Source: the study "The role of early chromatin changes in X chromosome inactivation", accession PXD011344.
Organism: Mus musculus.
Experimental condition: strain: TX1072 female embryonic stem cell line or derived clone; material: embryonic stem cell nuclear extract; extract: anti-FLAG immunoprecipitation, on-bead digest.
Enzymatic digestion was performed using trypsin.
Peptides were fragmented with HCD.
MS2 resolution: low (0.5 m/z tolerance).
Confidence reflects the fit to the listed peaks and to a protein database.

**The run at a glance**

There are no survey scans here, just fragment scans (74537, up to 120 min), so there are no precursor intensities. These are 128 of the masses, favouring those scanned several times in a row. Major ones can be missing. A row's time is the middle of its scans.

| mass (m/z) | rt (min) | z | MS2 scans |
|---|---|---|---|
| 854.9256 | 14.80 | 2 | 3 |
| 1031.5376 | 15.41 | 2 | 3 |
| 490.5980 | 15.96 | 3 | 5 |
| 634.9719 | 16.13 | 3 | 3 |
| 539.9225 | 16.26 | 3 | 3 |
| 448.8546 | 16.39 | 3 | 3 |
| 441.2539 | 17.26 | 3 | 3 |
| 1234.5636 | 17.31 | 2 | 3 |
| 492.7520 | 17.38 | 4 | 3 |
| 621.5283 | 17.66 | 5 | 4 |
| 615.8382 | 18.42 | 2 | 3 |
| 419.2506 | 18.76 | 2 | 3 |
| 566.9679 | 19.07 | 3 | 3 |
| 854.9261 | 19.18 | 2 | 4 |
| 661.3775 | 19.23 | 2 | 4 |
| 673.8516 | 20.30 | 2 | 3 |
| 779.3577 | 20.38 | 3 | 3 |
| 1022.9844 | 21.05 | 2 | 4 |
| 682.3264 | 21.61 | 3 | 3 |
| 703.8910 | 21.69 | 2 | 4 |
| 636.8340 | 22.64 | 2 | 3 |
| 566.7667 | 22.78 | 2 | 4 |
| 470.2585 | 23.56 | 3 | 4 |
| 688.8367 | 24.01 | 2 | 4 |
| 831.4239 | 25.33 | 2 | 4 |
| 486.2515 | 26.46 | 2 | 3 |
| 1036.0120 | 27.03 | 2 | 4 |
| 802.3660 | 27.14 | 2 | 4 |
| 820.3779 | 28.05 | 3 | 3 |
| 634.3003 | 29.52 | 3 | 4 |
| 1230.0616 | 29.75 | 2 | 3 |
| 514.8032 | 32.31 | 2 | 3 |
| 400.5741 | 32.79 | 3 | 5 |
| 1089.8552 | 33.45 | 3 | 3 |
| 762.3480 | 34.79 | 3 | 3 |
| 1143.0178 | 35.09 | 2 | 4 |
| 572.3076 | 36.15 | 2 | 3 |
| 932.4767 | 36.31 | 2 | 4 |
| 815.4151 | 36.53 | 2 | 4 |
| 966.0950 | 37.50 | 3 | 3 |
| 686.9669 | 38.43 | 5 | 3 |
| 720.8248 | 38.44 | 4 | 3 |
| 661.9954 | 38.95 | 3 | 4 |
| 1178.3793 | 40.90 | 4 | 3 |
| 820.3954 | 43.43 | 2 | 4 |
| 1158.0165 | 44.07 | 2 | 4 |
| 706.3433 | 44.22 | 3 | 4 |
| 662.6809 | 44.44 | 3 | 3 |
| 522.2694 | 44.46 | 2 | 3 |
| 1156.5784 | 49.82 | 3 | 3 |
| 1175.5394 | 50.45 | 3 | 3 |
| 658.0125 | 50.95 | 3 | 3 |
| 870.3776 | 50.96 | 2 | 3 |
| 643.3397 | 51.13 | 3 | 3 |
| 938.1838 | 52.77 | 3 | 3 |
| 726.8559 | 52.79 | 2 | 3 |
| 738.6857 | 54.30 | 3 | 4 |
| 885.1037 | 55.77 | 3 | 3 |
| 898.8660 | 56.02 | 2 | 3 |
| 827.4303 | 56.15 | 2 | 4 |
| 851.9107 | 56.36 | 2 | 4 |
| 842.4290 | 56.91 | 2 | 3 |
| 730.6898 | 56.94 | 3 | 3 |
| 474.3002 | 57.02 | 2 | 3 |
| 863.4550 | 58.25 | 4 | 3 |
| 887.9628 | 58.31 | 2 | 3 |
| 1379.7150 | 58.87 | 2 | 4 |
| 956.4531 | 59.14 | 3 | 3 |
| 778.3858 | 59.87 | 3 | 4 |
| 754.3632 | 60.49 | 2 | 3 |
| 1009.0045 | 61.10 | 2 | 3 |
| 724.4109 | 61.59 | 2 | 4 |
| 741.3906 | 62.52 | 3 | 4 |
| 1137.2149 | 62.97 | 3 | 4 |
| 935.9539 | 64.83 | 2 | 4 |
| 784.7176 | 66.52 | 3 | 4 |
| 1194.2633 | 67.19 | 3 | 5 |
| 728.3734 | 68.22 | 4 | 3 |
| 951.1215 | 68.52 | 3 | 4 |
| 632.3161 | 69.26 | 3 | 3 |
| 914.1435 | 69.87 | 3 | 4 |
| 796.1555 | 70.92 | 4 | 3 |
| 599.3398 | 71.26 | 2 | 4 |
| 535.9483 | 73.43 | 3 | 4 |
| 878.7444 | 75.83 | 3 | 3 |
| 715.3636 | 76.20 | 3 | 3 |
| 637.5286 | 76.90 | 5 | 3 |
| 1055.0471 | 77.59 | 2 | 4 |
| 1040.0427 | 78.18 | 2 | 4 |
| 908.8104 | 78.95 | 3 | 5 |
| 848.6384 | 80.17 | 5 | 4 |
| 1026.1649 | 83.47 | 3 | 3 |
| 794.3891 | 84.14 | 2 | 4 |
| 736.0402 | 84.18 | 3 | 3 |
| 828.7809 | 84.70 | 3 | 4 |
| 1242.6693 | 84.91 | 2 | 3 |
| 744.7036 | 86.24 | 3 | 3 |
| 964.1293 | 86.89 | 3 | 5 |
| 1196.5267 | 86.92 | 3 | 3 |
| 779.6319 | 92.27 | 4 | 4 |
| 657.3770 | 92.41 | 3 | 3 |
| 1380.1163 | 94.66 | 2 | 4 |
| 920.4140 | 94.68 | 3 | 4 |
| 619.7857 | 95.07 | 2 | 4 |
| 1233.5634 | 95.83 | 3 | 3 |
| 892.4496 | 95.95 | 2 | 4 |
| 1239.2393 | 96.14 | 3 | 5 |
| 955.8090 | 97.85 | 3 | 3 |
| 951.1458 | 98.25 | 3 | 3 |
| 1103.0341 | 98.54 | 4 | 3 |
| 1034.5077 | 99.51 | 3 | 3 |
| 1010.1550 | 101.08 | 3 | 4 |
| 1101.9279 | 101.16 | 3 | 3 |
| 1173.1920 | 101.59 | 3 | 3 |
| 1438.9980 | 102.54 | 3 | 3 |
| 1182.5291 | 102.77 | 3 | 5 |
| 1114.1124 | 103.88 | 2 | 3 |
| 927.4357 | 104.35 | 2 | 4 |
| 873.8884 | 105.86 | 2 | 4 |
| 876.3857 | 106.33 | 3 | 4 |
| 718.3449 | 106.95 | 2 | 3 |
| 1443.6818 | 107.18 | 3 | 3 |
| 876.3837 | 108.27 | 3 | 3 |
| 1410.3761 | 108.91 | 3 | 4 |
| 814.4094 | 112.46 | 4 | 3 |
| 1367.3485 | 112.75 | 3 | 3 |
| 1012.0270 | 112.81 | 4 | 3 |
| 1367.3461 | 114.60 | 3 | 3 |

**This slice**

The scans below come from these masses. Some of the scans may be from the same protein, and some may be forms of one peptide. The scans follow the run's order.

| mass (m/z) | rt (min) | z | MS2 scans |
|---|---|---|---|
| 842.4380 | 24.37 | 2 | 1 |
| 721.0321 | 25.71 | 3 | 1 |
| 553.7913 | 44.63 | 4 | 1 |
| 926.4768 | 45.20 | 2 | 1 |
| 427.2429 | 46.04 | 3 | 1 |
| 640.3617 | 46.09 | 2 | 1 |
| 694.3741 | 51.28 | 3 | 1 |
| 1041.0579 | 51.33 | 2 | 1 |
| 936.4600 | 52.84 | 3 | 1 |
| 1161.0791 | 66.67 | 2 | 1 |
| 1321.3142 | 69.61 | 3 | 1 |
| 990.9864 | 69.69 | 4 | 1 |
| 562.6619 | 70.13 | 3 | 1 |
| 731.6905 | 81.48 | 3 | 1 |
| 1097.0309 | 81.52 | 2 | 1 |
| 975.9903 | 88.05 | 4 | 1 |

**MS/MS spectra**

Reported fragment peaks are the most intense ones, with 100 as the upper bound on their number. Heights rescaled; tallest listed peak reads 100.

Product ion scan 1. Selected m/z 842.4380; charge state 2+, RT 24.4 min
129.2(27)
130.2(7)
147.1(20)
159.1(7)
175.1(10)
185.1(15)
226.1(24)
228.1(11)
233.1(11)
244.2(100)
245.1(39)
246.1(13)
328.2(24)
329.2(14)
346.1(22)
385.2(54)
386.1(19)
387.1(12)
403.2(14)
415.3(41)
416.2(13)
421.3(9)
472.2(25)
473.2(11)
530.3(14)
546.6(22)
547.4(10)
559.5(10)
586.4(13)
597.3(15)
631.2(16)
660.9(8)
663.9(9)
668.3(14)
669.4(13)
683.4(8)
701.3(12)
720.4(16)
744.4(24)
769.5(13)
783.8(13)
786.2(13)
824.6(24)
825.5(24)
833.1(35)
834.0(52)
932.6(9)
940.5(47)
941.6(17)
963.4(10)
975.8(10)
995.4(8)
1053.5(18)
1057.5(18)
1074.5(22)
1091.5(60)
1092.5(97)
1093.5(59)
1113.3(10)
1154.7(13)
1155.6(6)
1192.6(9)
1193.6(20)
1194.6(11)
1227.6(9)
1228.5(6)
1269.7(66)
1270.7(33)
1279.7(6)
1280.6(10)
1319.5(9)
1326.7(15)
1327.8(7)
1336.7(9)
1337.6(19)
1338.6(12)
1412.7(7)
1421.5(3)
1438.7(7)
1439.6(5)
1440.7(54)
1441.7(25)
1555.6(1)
Call: LVNIRNDDITDGNPK
Conf.: almost certain
Source protein: Microtubule-actin cross-linking factor 1, isoforms 1/2/3/4 (Macf1, Q9QXZ0) (or a close relative)
Fragment assignments: 129.2 y1-H2O, 147.1 y1, 185.1 a2, 226.1 y2-H2O, 244.2 y2, 415.3 y4, 416.2 y4 iso1, 530.3 y5, 631.2 y6, 663.9 b12^2, 744.4 y7, 769.5 b14^2, 786.2 y14^2, 833.1 p-H2O^2, 940.5 b8, 941.6 b8 iso1, 1053.5 b9, 1154.7 b10, 1155.6 b10 iso1, 1227.6 y11-NH3, 1228.5 y11-NH3 iso1, 1269.7 b11, 1270.7 b11 iso1, 1326.7 b12, 1327.8 b12 iso1, 1412.7 a13, 1440.7 b13, 1441.7 b13 iso1

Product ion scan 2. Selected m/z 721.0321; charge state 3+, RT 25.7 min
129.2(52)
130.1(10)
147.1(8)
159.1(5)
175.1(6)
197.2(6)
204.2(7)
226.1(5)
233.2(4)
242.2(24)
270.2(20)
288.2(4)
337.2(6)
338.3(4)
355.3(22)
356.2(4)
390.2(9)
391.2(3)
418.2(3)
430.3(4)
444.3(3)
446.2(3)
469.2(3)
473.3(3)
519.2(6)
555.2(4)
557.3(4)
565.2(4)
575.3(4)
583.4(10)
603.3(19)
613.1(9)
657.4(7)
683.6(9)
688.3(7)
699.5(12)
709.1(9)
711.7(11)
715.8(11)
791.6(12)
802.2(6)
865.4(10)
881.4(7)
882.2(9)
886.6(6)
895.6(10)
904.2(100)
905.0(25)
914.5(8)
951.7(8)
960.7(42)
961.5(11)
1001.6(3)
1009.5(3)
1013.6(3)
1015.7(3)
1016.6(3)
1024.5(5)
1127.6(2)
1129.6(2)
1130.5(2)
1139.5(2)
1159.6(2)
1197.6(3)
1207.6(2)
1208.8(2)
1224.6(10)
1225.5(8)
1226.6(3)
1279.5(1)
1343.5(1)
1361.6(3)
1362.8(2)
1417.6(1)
Call: IKLPQGYHPNHVEEEWGK
Conf.: almost certain
Source protein: Microtubule-actin cross-linking factor 1, isoforms 1/2/3/4 (Macf1, Q9QXZ0)
Fragment assignments: 129.2 y1-H2O, 147.1 y1, 159.1 imm. W, 204.2 y2, 242.2 b2, 337.2 b3-H2O, 355.3 b3, 356.2 b3 iso1, 390.2 y3, 391.2 y3 iso1, 469.2 b8^2, 519.2 y4, 555.2 y9-H2O^2, 603.3 y15^3, 613.1 y10^2, 791.6 y13^2, 886.6 b15^2, 904.2 y15^2, 960.7 y16^2, 1013.6 y8, 1015.7 y17-H2O^2, 1024.5 y17^2, 1127.6 y9, 1224.6 y10, 1225.5 y10 iso1, 1361.6 y11, 1362.8 y11 iso1

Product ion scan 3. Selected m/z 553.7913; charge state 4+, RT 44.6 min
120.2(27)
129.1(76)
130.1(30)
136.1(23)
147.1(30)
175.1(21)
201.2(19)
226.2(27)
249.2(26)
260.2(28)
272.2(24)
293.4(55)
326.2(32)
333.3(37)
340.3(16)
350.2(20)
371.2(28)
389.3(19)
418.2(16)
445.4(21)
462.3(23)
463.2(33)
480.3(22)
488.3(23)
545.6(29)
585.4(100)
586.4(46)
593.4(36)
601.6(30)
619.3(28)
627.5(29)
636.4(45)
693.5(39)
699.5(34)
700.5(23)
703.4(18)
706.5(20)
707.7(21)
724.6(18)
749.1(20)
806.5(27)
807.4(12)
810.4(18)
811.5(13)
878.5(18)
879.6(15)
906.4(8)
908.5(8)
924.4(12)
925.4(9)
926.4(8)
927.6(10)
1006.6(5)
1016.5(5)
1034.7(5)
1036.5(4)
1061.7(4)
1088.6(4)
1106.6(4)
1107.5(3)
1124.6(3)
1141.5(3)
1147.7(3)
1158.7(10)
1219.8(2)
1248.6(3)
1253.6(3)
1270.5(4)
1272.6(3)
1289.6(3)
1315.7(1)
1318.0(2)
Call: QHTILMSDKSFPQNPVELK
Conf.: almost certain
Source protein: Microtubule-actin cross-linking factor 1, isoforms 1/2/3/4 (Macf1, Q9QXZ0)
Fragment assignments: 120.2 imm. F, 129.1 y1-H2O, 147.1 y1, 249.2 b2-NH3, 260.2 y2, 293.4 y5^2, 350.2 b3-NH3 or y6^2, 371.2 y3-H2O, 389.3 y3, 480.3 b4, 488.3 y4, 585.4 y5, 586.4 y5 iso1, 593.4 b5, 693.5 b12^2, 699.5 y6, 706.5 b6-H2O, 724.6 b6, 810.4 y14^2 or y7-NH3, 908.5 b8-H2O, 924.4 y8, 1036.5 b9-H2O, 1124.6 b10-NH3, 1158.7 y10

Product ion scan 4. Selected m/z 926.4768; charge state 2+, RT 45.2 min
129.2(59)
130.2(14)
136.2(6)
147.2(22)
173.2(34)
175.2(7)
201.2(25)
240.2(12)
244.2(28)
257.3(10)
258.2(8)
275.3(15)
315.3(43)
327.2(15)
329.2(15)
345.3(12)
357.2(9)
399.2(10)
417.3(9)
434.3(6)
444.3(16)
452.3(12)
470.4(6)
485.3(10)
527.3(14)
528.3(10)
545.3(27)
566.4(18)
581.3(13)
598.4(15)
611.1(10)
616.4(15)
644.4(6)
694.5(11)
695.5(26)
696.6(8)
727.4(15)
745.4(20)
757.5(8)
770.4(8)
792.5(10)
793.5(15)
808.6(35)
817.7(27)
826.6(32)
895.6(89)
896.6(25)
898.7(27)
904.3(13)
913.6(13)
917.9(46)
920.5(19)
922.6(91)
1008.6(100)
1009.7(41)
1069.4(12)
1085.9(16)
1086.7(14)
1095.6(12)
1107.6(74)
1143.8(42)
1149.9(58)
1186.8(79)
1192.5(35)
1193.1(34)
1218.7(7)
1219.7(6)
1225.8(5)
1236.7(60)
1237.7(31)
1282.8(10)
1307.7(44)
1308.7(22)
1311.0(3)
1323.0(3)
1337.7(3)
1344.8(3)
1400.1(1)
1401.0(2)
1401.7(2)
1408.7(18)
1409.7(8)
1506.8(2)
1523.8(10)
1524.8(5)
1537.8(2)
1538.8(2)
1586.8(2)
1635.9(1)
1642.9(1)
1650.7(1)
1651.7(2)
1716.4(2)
Call: SLQDTAEVLSLENHPAK
Conf.: almost certain
Source protein: Microtubule-actin cross-linking factor 1, isoforms 1/2/3/4 (Macf1, Q9QXZ0)
Fragment assignments: 129.2 y1-H2O, 147.2 y1, 173.2 a2, 201.2 b2, 315.3 y3, 329.2 b3, 434.3 y4-H2O, 444.3 b4, 452.3 y4, 527.3 b5-H2O, 545.3 b5, 566.4 y5, 598.4 b6-H2O, 616.4 b6, 695.5 y6, 696.6 y6 iso1, 727.4 b7-H2O, 745.4 b7, 808.6 y7, 826.6 y15^2, 895.6 y8, 896.6 y8 iso1, 917.9 p-H2O^2, 1008.6 y9, 1009.7 y9 iso1, 1107.6 y10, 1218.7 y11-H2O, 1236.7 y11, 1237.7 y11 iso1, 1307.7 y12, 1308.7 y12 iso1, 1408.7 y13, 1409.7 y13 iso1, 1506.8 y14-NH3, 1523.8 y14, 1524.8 y14 iso1, 1537.8 b14, 1538.8 b14 iso1

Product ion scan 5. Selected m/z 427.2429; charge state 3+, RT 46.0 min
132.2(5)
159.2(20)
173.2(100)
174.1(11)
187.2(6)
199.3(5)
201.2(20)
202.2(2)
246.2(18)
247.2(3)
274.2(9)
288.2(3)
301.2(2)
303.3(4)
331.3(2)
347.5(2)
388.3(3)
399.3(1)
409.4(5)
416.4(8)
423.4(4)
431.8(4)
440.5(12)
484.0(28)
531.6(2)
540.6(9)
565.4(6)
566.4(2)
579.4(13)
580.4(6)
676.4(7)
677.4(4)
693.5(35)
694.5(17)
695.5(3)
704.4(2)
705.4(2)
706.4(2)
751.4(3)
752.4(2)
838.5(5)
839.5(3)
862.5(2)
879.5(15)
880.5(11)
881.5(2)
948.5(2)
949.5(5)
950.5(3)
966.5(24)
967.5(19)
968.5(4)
Call: SLISWNYLRK
Conf.: almost certain
Source protein: Microtubule-actin cross-linking factor 1, isoforms 1/2/3/4 (Macf1, Q9QXZ0)
Fragment assignments: 159.2 imm. W, 173.2 a2, 201.2 b2, 303.3 y2, 416.4 y3, 440.5 y6^2, 484.0 y7^2, 540.6 y8^2, 579.4 y4, 580.4 y4 iso1, 676.4 y5-NH3, 677.4 y5-NH3 iso1, 693.5 y5, 694.5 y5 iso1, 862.5 y6-NH3, 879.5 y6, 966.5 y7

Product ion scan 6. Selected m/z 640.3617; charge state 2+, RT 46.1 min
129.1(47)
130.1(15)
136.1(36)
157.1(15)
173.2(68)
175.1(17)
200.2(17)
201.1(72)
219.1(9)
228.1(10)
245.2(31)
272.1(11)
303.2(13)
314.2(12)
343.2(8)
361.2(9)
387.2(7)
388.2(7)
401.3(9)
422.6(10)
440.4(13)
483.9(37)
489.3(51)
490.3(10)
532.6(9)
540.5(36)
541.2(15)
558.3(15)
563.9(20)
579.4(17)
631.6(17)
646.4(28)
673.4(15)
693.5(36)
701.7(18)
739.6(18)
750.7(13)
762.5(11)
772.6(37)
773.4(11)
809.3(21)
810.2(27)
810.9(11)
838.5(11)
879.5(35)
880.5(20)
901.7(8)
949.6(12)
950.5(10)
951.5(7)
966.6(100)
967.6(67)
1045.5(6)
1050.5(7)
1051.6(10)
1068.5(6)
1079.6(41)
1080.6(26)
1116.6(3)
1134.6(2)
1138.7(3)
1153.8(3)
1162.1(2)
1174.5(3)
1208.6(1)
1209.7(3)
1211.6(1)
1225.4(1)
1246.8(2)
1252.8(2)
Same neutral mass as scan 5, at another charge and at about the same time. Recurring here: that scan's y2, y4, y5, y6, y6^2, y7, y7^2 and y8^2.
Call: SLISWNYLRK
Conf.: almost certain
Source protein: Microtubule-actin cross-linking factor 1, isoforms 1/2/3/4 (Macf1, Q9QXZ0)
Fragment assignments: 129.1 y1-H2O, 136.1 imm. Y, 173.2 a2, 201.1 b2, 303.2 y2, 314.2 b3, 401.3 b4, 440.4 y6^2, 483.9 y7^2, 540.5 y8^2, 579.4 y4, 631.6 p-H2O^2, 673.4 a6, 693.5 y5, 879.5 y6, 880.5 y6 iso1, 949.6 y7-NH3 or a8, 966.6 y7, 967.6 y7 iso1, 1079.6 y8, 1080.6 y8 iso1, 1116.6 b9-NH3

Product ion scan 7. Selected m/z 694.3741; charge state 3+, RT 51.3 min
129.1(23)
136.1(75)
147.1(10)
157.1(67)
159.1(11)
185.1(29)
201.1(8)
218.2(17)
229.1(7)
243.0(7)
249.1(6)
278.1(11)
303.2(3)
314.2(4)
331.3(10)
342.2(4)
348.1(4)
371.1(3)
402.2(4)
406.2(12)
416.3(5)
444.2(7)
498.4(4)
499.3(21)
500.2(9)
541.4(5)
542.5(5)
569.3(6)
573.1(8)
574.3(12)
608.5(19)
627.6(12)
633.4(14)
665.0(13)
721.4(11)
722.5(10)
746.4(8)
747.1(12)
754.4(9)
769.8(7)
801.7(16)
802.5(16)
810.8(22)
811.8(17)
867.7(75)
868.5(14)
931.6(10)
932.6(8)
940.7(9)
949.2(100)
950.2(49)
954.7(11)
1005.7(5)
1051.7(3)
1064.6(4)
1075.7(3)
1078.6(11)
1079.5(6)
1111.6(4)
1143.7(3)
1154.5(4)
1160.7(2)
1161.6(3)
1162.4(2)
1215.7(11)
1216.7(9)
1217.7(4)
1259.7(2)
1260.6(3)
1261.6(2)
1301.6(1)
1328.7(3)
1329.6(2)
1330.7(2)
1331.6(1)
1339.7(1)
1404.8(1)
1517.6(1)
Call: ALYNQYIHFKETEILAK
Conf.: almost certain
Source protein: Microtubule-actin cross-linking factor 1, isoforms 1/2/3/4 (Macf1, Q9QXZ0)
Fragment assignments: 129.1 y1-H2O, 136.1 imm. Y, 147.1 y1, 157.1 a2, 185.1 b2, 201.1 y2-NH3, 218.2 y2, 314.2 y3-NH3, 331.3 y3, 348.1 b3, 402.2 y7^2, 406.2 y10^3, 608.5 y10^2, 633.4 y15^3, 665.0 y11^2, 801.7 y13-H2O^2, 810.8 y13^2 or b13-H2O^2, 867.7 y14^2, 931.6 y8, 949.2 y15^2, 1005.7 y16^2, 1078.6 y9, 1079.5 y9 iso1, 1215.7 y10, 1216.7 y10 iso1, 1260.6 b10-H2O, 1328.7 y11, 1329.6 y11 iso1

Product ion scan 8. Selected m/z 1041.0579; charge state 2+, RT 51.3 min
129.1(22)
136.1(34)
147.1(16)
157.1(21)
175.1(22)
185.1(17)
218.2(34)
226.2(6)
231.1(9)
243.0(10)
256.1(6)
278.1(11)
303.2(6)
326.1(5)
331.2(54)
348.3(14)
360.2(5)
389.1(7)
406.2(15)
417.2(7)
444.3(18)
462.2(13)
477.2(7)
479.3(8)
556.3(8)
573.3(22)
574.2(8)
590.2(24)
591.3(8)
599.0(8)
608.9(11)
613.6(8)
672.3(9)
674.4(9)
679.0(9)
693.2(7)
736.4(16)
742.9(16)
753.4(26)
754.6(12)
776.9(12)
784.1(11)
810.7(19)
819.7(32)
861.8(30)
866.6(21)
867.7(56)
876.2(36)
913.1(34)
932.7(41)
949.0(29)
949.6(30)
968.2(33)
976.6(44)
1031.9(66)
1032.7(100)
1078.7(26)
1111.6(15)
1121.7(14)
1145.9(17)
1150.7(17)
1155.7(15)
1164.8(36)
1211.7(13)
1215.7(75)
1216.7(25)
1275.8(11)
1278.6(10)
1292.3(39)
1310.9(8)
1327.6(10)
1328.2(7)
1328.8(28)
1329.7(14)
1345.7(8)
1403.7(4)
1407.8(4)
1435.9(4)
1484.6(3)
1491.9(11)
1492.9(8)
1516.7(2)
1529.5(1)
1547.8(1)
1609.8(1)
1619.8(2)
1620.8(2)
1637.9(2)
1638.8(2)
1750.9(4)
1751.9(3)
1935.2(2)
Same neutral mass as scan 7, at another charge and at about the same time. Recurring here: that scan's y1, y2, y3, y9, y10, y11, y14^2 and y15^2.
Call: ALYNQYIHFKETEILAK
Conf.: almost certain
Source protein: Microtubule-actin cross-linking factor 1, isoforms 1/2/3/4 (Macf1, Q9QXZ0)
Fragment assignments: 129.1 y1-H2O, 136.1 imm. Y, 147.1 y1, 157.1 a2, 185.1 b2, 218.2 y2, 331.2 y3, 348.3 b3, 444.3 y4 or b4-H2O, 462.2 b4, 556.3 y5-NH3, 573.3 y5 or b5-NH3, 590.2 b5, 591.3 b5 iso1, 674.4 y6, 736.4 b6-NH3, 753.4 b6, 754.6 b6 iso1, 810.7 y13^2, 819.7 b13^2, 866.6 b7, 867.7 y14^2, 876.2 b14^2, 932.7 b15^2, 949.0 y15^2, 968.2 b16^2, 1031.9 p-H2O^2, 1078.7 y9, 1150.7 b9, 1215.7 y10, 1216.7 y10 iso1, 1278.6 b10, 1328.8 y11, 1329.7 y11 iso1, 1407.8 b11, 1491.9 y12, 1492.9 y12 iso1, 1609.8 a13, 1637.9 b13, 1638.8 b13 iso1, 1750.9 b14, 1751.9 b14 iso1

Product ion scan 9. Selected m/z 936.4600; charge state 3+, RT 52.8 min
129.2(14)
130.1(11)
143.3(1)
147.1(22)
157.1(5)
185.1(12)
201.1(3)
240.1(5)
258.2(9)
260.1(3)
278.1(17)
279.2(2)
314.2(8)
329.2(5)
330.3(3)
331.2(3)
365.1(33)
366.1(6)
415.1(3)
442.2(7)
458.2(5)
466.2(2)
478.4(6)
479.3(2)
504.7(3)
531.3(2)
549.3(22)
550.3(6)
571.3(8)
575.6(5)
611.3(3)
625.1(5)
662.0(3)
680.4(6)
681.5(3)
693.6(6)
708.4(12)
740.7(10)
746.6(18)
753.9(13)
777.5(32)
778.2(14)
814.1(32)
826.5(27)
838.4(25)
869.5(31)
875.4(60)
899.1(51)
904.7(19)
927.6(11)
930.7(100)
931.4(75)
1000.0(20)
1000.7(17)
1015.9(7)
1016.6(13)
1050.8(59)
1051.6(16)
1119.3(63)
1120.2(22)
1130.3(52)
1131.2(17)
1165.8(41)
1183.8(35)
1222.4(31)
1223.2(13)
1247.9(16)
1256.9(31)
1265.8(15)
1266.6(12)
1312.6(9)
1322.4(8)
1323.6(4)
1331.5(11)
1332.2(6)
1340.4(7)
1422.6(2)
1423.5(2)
Call: IAEQEHTQEDLQHLRSDLDAISMK
Conf.: almost certain
Source protein: Microtubule-actin cross-linking factor 1, isoforms 1/2/3/4 (Macf1, Q9QXZ0)
Fragment assignments: 129.2 y1-H2O, 147.1 y1, 157.1 a2, 185.1 b2, 260.1 y2-H2O, 278.1 y2, 314.2 b3, 365.1 y3, 366.1 y3 iso1, 442.2 b4, 478.4 y4, 479.3 y4 iso1, 531.3 y5-H2O, 549.3 y5, 550.3 y5 iso1, 571.3 b5, 680.4 a6, 693.6 y12^2, 708.4 b6, 746.6 y19^3, 753.9 b19^3, 777.5 y7 or b20^3, 814.1 y14^2, 875.4 y22^3 or y8-NH3, 899.1 y23^3, 930.7 p-H2O^3, 1000.0 y17^2, 1015.9 b17^2, 1050.8 y18^2, 1119.3 y19^2, 1130.3 b19^2, 1165.8 b20^2, 1183.8 y20^2, 1222.4 b21^2, 1247.9 y21^2, 1265.8 b22^2, 1312.6 y22^2, 1331.5 b23^2, 1422.6 b12

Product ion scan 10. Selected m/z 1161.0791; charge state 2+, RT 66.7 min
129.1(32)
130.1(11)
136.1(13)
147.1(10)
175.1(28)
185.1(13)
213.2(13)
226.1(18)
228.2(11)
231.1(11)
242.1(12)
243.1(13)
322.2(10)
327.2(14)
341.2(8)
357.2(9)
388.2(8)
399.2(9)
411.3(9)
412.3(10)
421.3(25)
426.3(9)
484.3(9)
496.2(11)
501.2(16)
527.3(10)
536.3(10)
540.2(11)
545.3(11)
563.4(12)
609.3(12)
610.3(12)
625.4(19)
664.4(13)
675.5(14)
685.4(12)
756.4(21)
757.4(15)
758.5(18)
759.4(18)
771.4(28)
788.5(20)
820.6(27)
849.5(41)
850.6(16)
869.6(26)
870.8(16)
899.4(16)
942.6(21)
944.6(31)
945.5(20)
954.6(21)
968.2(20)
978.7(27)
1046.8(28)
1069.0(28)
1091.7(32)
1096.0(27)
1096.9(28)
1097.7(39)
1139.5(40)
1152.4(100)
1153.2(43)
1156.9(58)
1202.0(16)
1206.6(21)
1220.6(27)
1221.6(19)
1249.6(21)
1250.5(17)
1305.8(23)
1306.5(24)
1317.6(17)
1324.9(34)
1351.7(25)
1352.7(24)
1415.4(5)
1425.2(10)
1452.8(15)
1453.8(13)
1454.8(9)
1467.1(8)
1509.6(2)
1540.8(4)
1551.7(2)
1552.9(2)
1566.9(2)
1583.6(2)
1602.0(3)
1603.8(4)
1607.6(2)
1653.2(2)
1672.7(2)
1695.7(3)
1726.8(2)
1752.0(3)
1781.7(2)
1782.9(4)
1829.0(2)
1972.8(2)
Call: KTYFSELTMELEGKQDVFR
Conf.: almost certain
Source protein: Microtubule-actin cross-linking factor 1, isoforms 1/2/3/4 (Macf1, Q9QXZ0)
Fragment assignments: 136.1 imm. Y, 175.1 y1, 213.2 b2-NH3, 322.2 y2, 421.3 y3, 536.3 y4, 540.2 b4, 609.3 b5-H2O, 664.4 y5, 756.4 b6, 849.5 y7, 850.6 y7 iso1, 869.6 b7, 942.6 a8, 978.7 y8, 1046.8 y17^2, 1091.7 y9, 1152.4 p-H2O^2, 1220.6 y10, 1221.6 y10 iso1, 1351.7 y11, 1352.7 y11 iso1, 1452.8 y12, 1453.8 y12 iso1

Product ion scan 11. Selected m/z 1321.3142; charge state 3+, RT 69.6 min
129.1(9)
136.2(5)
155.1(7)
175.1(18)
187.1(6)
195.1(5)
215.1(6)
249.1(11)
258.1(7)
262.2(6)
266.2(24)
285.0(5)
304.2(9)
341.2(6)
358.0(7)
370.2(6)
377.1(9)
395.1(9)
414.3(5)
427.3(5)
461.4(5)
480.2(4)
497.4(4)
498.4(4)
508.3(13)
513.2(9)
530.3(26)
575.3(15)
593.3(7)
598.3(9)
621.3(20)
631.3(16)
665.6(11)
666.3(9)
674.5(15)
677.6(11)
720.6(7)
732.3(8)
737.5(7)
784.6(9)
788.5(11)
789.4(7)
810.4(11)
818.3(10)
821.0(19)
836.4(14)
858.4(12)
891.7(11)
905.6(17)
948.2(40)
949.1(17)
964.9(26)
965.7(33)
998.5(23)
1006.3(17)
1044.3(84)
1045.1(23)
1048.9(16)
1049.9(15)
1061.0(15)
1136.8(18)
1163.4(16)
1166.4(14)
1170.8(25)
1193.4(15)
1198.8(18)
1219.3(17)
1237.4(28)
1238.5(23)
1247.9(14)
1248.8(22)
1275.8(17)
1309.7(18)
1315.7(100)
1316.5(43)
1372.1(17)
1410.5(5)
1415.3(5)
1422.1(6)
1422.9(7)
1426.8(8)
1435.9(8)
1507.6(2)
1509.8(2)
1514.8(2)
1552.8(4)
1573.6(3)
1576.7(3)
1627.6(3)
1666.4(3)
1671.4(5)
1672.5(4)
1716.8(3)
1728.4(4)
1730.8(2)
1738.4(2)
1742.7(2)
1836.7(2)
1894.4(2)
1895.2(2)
Call: HQELLSQQQNFIVATQSAQSFLDQ(+0.98)HSHNLTPEER
Conf.: more likely than not
Also possible: HQELLSQQQNFIVATQSAQ(+0.98)SFLDQHSHNLTPEER (less likely); HQELLSQQQNFIVATQ(+0.98)SAQSFLDQHSHNLTPEER (less likely)
The doubt is over which residue is modified.
Source protein: a variant or close relative of Microtubule-actin cross-linking factor 1, isoforms 1/2/3/4 (Macf1, Q9QXZ0), if the peptide is right
Fragment assignments (first sequence): 175.1 y1, 249.1 b2-NH3, 266.2 b2, 304.2 y2, 395.1 b3, 508.3 b4, 513.2 y4-NH3, 530.3 y4, 593.3 a5, 621.3 b5, 631.3 y5, 677.6 b11^2, 732.3 y12^2, 836.4 b7, 858.4 y7, 1048.9 y18^2, 1163.4 y20^2, 1248.8 y22^2, 1275.8 y33^3, 1315.7 p-H2O^3, 1372.1 b24^2, 1426.8 y25-H2O^2, 1435.9 y25^2, 1552.8 b27^2, 1576.7 y13, 1666.4 b29^2, 1671.4 y29^2, 1716.8 b30^2

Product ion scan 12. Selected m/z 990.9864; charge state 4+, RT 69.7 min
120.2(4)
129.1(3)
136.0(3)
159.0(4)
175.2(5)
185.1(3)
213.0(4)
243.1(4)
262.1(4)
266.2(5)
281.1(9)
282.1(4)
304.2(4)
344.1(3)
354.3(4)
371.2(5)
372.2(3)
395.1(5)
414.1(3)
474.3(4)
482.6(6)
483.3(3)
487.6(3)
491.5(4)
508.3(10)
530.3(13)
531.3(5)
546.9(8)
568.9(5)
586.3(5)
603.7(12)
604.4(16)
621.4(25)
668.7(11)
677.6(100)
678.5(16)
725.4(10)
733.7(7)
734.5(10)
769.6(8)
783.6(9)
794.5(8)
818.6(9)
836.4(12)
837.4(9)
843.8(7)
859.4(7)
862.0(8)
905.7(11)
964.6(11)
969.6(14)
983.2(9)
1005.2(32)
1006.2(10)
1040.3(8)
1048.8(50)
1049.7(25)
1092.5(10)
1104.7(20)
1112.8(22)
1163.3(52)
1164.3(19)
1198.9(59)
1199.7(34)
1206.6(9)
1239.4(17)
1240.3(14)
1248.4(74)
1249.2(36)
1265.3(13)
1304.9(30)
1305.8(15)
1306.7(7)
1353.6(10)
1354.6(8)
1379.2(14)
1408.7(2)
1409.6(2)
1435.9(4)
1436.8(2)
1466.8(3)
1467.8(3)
Call: HQELLSQQQNFIVATQSAQSFLDQHSHNLTPEER
Conf.: almost certain
Source protein: a variant or close relative of Microtubule-actin cross-linking factor 1, isoforms 1/2/3/4 (Macf1, Q9QXZ0)
Fragment assignments: 120.2 imm. F, 175.2 y1, 266.2 b2, 304.2 y2, 395.1 b3, 508.3 b4, 530.3 y4, 531.3 y4 iso1, 546.9 b9^2, 603.7 b10^2, 621.4 b5, 677.6 b11^2, 783.6 b13^2, 836.4 b7, 862.0 y14^2, 905.7 y15^2, 964.6 b8, 969.6 y16^2, 1005.2 y17^2, 1048.8 y18^2, 1092.5 b9, 1112.8 y19^2, 1163.3 y20^2, 1198.9 y21^2, 1206.6 b10, 1248.4 y22^2, 1304.9 y23^2, 1353.6 b11, 1354.6 b11 iso1, 1466.8 b12

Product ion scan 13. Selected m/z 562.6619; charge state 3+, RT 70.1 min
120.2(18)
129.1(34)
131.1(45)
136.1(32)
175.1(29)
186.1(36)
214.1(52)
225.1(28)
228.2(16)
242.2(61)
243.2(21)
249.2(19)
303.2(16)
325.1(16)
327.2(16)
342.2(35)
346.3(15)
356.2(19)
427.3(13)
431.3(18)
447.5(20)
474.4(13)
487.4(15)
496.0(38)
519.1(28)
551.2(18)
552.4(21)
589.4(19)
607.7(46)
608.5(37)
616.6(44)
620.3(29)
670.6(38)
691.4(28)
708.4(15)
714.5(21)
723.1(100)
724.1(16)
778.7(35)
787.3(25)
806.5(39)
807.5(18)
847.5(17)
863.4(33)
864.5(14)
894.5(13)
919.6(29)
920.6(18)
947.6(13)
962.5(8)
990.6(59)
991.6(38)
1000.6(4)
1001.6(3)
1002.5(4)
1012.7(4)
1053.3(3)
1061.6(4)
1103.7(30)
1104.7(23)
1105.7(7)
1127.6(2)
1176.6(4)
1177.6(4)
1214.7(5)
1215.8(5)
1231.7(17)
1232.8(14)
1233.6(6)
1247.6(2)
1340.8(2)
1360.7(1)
Call: LQNVQIALDFLKQR
Conf.: almost certain
Source protein: Microtubule-actin cross-linking factor 1, isoforms 1/2/3/4 (Macf1, Q9QXZ0)
Fragment assignments: 120.2 imm. F, 175.1 y1, 214.1 a2, 225.1 b2-NH3, 228.2 b4^2, 242.2 b2, 303.2 y2, 346.3 y5^2, 356.2 b3, 427.3 a4, 431.3 y3, 496.0 y8^2, 552.4 y9^2, 616.6 y10^2, 691.4 y5, 723.1 y12^2, 787.3 y13^2, 806.5 y6, 807.5 y6 iso1, 919.6 y7, 920.6 y7 iso1, 990.6 y8, 991.6 y8 iso1, 1103.7 y9, 1104.7 y9 iso1, 1214.7 y10-NH3, 1231.7 y10, 1232.8 y10 iso1

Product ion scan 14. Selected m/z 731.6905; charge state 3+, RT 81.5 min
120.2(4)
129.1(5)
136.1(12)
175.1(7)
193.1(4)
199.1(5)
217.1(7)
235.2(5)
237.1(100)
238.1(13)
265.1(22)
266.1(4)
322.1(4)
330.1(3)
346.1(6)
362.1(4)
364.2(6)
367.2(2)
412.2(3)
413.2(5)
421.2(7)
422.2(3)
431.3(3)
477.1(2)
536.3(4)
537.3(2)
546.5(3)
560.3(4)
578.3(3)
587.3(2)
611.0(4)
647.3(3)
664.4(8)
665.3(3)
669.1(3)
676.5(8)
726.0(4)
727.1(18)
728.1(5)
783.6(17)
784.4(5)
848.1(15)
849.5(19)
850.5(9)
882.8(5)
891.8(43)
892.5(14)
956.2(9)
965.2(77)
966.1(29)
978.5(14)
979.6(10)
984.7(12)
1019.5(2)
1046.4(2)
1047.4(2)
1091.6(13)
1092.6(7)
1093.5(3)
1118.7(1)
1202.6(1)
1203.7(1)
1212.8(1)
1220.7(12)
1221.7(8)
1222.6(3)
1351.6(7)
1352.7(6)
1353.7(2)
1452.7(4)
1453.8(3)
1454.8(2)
Against scan 10, the neutral mass is about 128.09 Da lighter. Recurring here: that scan's y4, y5, y7, y8, y9, y10, y11 and y12. Moved by the same mass: scan 10's b4 to 412.2 (b3 here).
Call: TYFSELTMELEGKQDVFR
Conf.: almost certain
Source protein: Microtubule-actin cross-linking factor 1, isoforms 1/2/3/4 (Macf1, Q9QXZ0)
Fragment assignments: 120.2 imm. F, 136.1 imm. Y, 175.1 y1, 237.1 a2, 265.1 b2, 322.1 y2, 412.2 b3, 421.2 y3, 422.2 y3 iso1, 536.3 y4, 546.5 y9^2, 611.0 y10^2, 647.3 y5-NH3, 664.4 y5, 665.3 y5 iso1, 676.5 y11^2, 727.1 y12^2, 783.6 y13^2, 848.1 y14^2, 849.5 y7, 850.5 y7 iso1, 891.8 y15^2, 956.2 y16-H2O^2, 965.2 y16^2, 978.5 y8, 979.6 y8 iso1, 1091.6 y9, 1092.6 y9 iso1, 1220.7 y10, 1221.7 y10 iso1, 1351.6 y11, 1352.7 y11 iso1, 1452.7 y12, 1453.8 y12 iso1

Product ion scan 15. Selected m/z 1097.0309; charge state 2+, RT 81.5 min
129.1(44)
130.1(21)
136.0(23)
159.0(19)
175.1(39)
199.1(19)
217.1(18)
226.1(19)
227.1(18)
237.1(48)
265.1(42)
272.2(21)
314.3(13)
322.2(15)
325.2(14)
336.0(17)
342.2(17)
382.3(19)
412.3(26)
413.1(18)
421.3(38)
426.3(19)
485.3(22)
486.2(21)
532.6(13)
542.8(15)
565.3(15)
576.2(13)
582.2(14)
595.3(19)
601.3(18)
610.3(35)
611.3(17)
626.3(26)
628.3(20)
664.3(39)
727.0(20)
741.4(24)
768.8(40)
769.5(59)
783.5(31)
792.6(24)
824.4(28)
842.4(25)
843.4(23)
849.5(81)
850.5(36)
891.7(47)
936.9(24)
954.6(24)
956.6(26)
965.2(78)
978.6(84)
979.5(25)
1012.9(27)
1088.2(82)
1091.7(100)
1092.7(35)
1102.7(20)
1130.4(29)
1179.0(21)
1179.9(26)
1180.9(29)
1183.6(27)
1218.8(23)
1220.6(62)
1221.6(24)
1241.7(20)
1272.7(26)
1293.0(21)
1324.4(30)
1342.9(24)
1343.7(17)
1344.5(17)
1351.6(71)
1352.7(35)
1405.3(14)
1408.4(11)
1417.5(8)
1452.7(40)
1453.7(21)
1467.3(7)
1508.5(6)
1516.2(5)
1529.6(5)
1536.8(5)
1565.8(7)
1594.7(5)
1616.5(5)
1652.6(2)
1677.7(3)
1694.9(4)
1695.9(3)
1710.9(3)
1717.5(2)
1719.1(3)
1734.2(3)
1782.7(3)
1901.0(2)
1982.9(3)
Same neutral mass as scan 14, in a different charge state and at about the same time. Shared peaks include that scan's y9, y10, y11, y12, y12^2, y13^2, y15^2 and y16^2.
Call: TYFSELTMELEGKQDVFR
Conf.: almost certain
Source protein: Microtubule-actin cross-linking factor 1, isoforms 1/2/3/4 (Macf1, Q9QXZ0)
Fragment assignments: 136.0 imm. Y, 175.1 y1, 237.1 a2, 265.1 b2, 322.2 y2, 412.3 b3, 421.3 y3, 610.3 b5-H2O, 611.3 b5-H2O iso1, 628.3 b5, 664.3 y5, 727.0 y12^2, 741.4 b6, 783.5 y13^2, 792.6 y6, 824.4 b7-H2O, 842.4 b7, 849.5 y7, 850.5 y7 iso1, 891.7 y15^2, 965.2 y16^2, 978.6 y8, 979.5 y8 iso1, 1088.2 p-H2O^2, 1091.7 y9, 1092.7 y9 iso1, 1220.6 y10, 1221.6 y10 iso1, 1351.6 y11, 1352.7 y11 iso1, 1452.7 y12, 1453.7 y12 iso1, 1529.6 b13, 1565.8 y13, 1677.7 y14-NH3, 1694.9 y14, 1695.9 y14 iso1

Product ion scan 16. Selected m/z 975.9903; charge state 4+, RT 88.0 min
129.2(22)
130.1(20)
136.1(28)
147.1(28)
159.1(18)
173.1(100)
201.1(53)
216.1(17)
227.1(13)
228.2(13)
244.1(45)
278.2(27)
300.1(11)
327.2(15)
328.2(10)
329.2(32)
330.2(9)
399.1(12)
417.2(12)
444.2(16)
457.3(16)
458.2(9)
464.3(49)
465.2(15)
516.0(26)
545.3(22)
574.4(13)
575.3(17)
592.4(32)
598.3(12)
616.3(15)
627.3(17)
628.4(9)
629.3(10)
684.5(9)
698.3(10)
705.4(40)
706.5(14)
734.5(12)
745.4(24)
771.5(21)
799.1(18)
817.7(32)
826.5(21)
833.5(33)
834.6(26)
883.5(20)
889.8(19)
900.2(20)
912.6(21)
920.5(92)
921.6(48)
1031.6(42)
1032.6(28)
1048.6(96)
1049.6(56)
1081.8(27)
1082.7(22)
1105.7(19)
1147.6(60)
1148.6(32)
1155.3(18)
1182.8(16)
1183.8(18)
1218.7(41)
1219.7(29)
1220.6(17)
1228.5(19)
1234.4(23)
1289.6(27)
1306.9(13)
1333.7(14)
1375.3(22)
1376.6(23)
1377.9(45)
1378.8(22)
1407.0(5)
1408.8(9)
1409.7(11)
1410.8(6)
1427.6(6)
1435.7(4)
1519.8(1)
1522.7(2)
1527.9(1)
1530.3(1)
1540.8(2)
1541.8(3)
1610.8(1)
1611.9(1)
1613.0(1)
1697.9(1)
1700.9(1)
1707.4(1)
Relative to scan 4, this peptide measures about 2048.99 Da heavier. Shared peaks include that scan's b2, b3, b4, b5, b6, b7 and y1.
Call: SLQDTAEVLSLENHPAKQTVEAYSAAVQSQLQWMK
Conf.: almost certain
Source protein: Microtubule-actin cross-linking factor 1, isoforms 1/2/3/4 (Macf1, Q9QXZ0)
Fragment assignments: 129.2 y1-H2O, 136.1 imm. Y, 147.1 y1, 159.1 imm. W, 173.1 a2, 201.1 b2, 278.2 y2, 329.2 b3, 444.2 b4, 464.3 y3, 465.2 y3 iso1, 545.3 b5, 575.3 y4-NH3, 592.4 y4, 598.3 b6-H2O, 616.3 b6, 705.4 y5, 706.5 y5 iso1, 745.4 b7, 826.5 b8-H2O, 833.5 y6, 920.5 y7, 921.6 y7 iso1, 1048.6 y8, 1049.6 y8 iso1, 1081.8 b20^2, 1147.6 y9, 1148.6 y9 iso1, 1182.8 y21^2, 1218.7 y10, 1219.7 y10 iso1, 1234.4 y33^3, 1289.6 y11, 1306.9 b24^2, 1376.6 y12, 1377.9 b26^2, 1427.6 b27^2, 1610.8 y14, 1611.9 y14 iso1

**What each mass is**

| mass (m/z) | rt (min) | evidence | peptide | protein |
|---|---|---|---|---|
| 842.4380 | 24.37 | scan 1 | LVNIRNDDITDGNPK | Macf1 (or a close relative) |
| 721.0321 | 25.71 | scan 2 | IKLPQGYHPNHVEEEWGK | Macf1 |
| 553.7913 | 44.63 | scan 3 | QHTILMSDKSFPQNPVELK | Macf1 |
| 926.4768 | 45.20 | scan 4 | SLQDTAEVLSLENHPAK | Macf1 |
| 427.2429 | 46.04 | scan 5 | SLISWNYLRK | Macf1 |
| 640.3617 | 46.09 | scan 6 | SLISWNYLRK | Macf1 |
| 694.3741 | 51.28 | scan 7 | ALYNQYIHFKETEILAK | Macf1 |
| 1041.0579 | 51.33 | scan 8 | ALYNQYIHFKETEILAK | Macf1 |
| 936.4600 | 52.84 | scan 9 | IAEQEHTQEDLQHLRSDLDAISMK | Macf1 |
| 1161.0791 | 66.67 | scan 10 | KTYFSELTMELEGKQDVFR | Macf1 |
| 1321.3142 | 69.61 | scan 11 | HQELLSQQQNFIVATQSAQSFLDQ(+0.98)HSHNLTPEER (uncertain) | a variant or close relative of Macf1, if the peptide is right |
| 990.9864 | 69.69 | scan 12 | HQELLSQQQNFIVATQSAQSFLDQHSHNLTPEER | a variant or close relative of Macf1 |
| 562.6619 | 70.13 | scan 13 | LQNVQIALDFLKQR | Macf1 |
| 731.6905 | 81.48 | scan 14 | TYFSELTMELEGKQDVFR | Macf1 |
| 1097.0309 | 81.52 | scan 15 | TYFSELTMELEGKQDVFR | Macf1 |
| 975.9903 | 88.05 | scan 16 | SLQDTAEVLSLENHPAKQTVEAYSAAVQSQLQWMK | Macf1 |

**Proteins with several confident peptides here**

- Scans 1, 2, 3, 4, 5, 6, 7, 8, 9, 10, 12, 13, 14, 15 and 16: 12 peptides of Microtubule-actin cross-linking factor 1, isoforms 1/2/3/4 (Macf1, Q9QXZ0) or of its close relatives. Scan 11 may belong here too.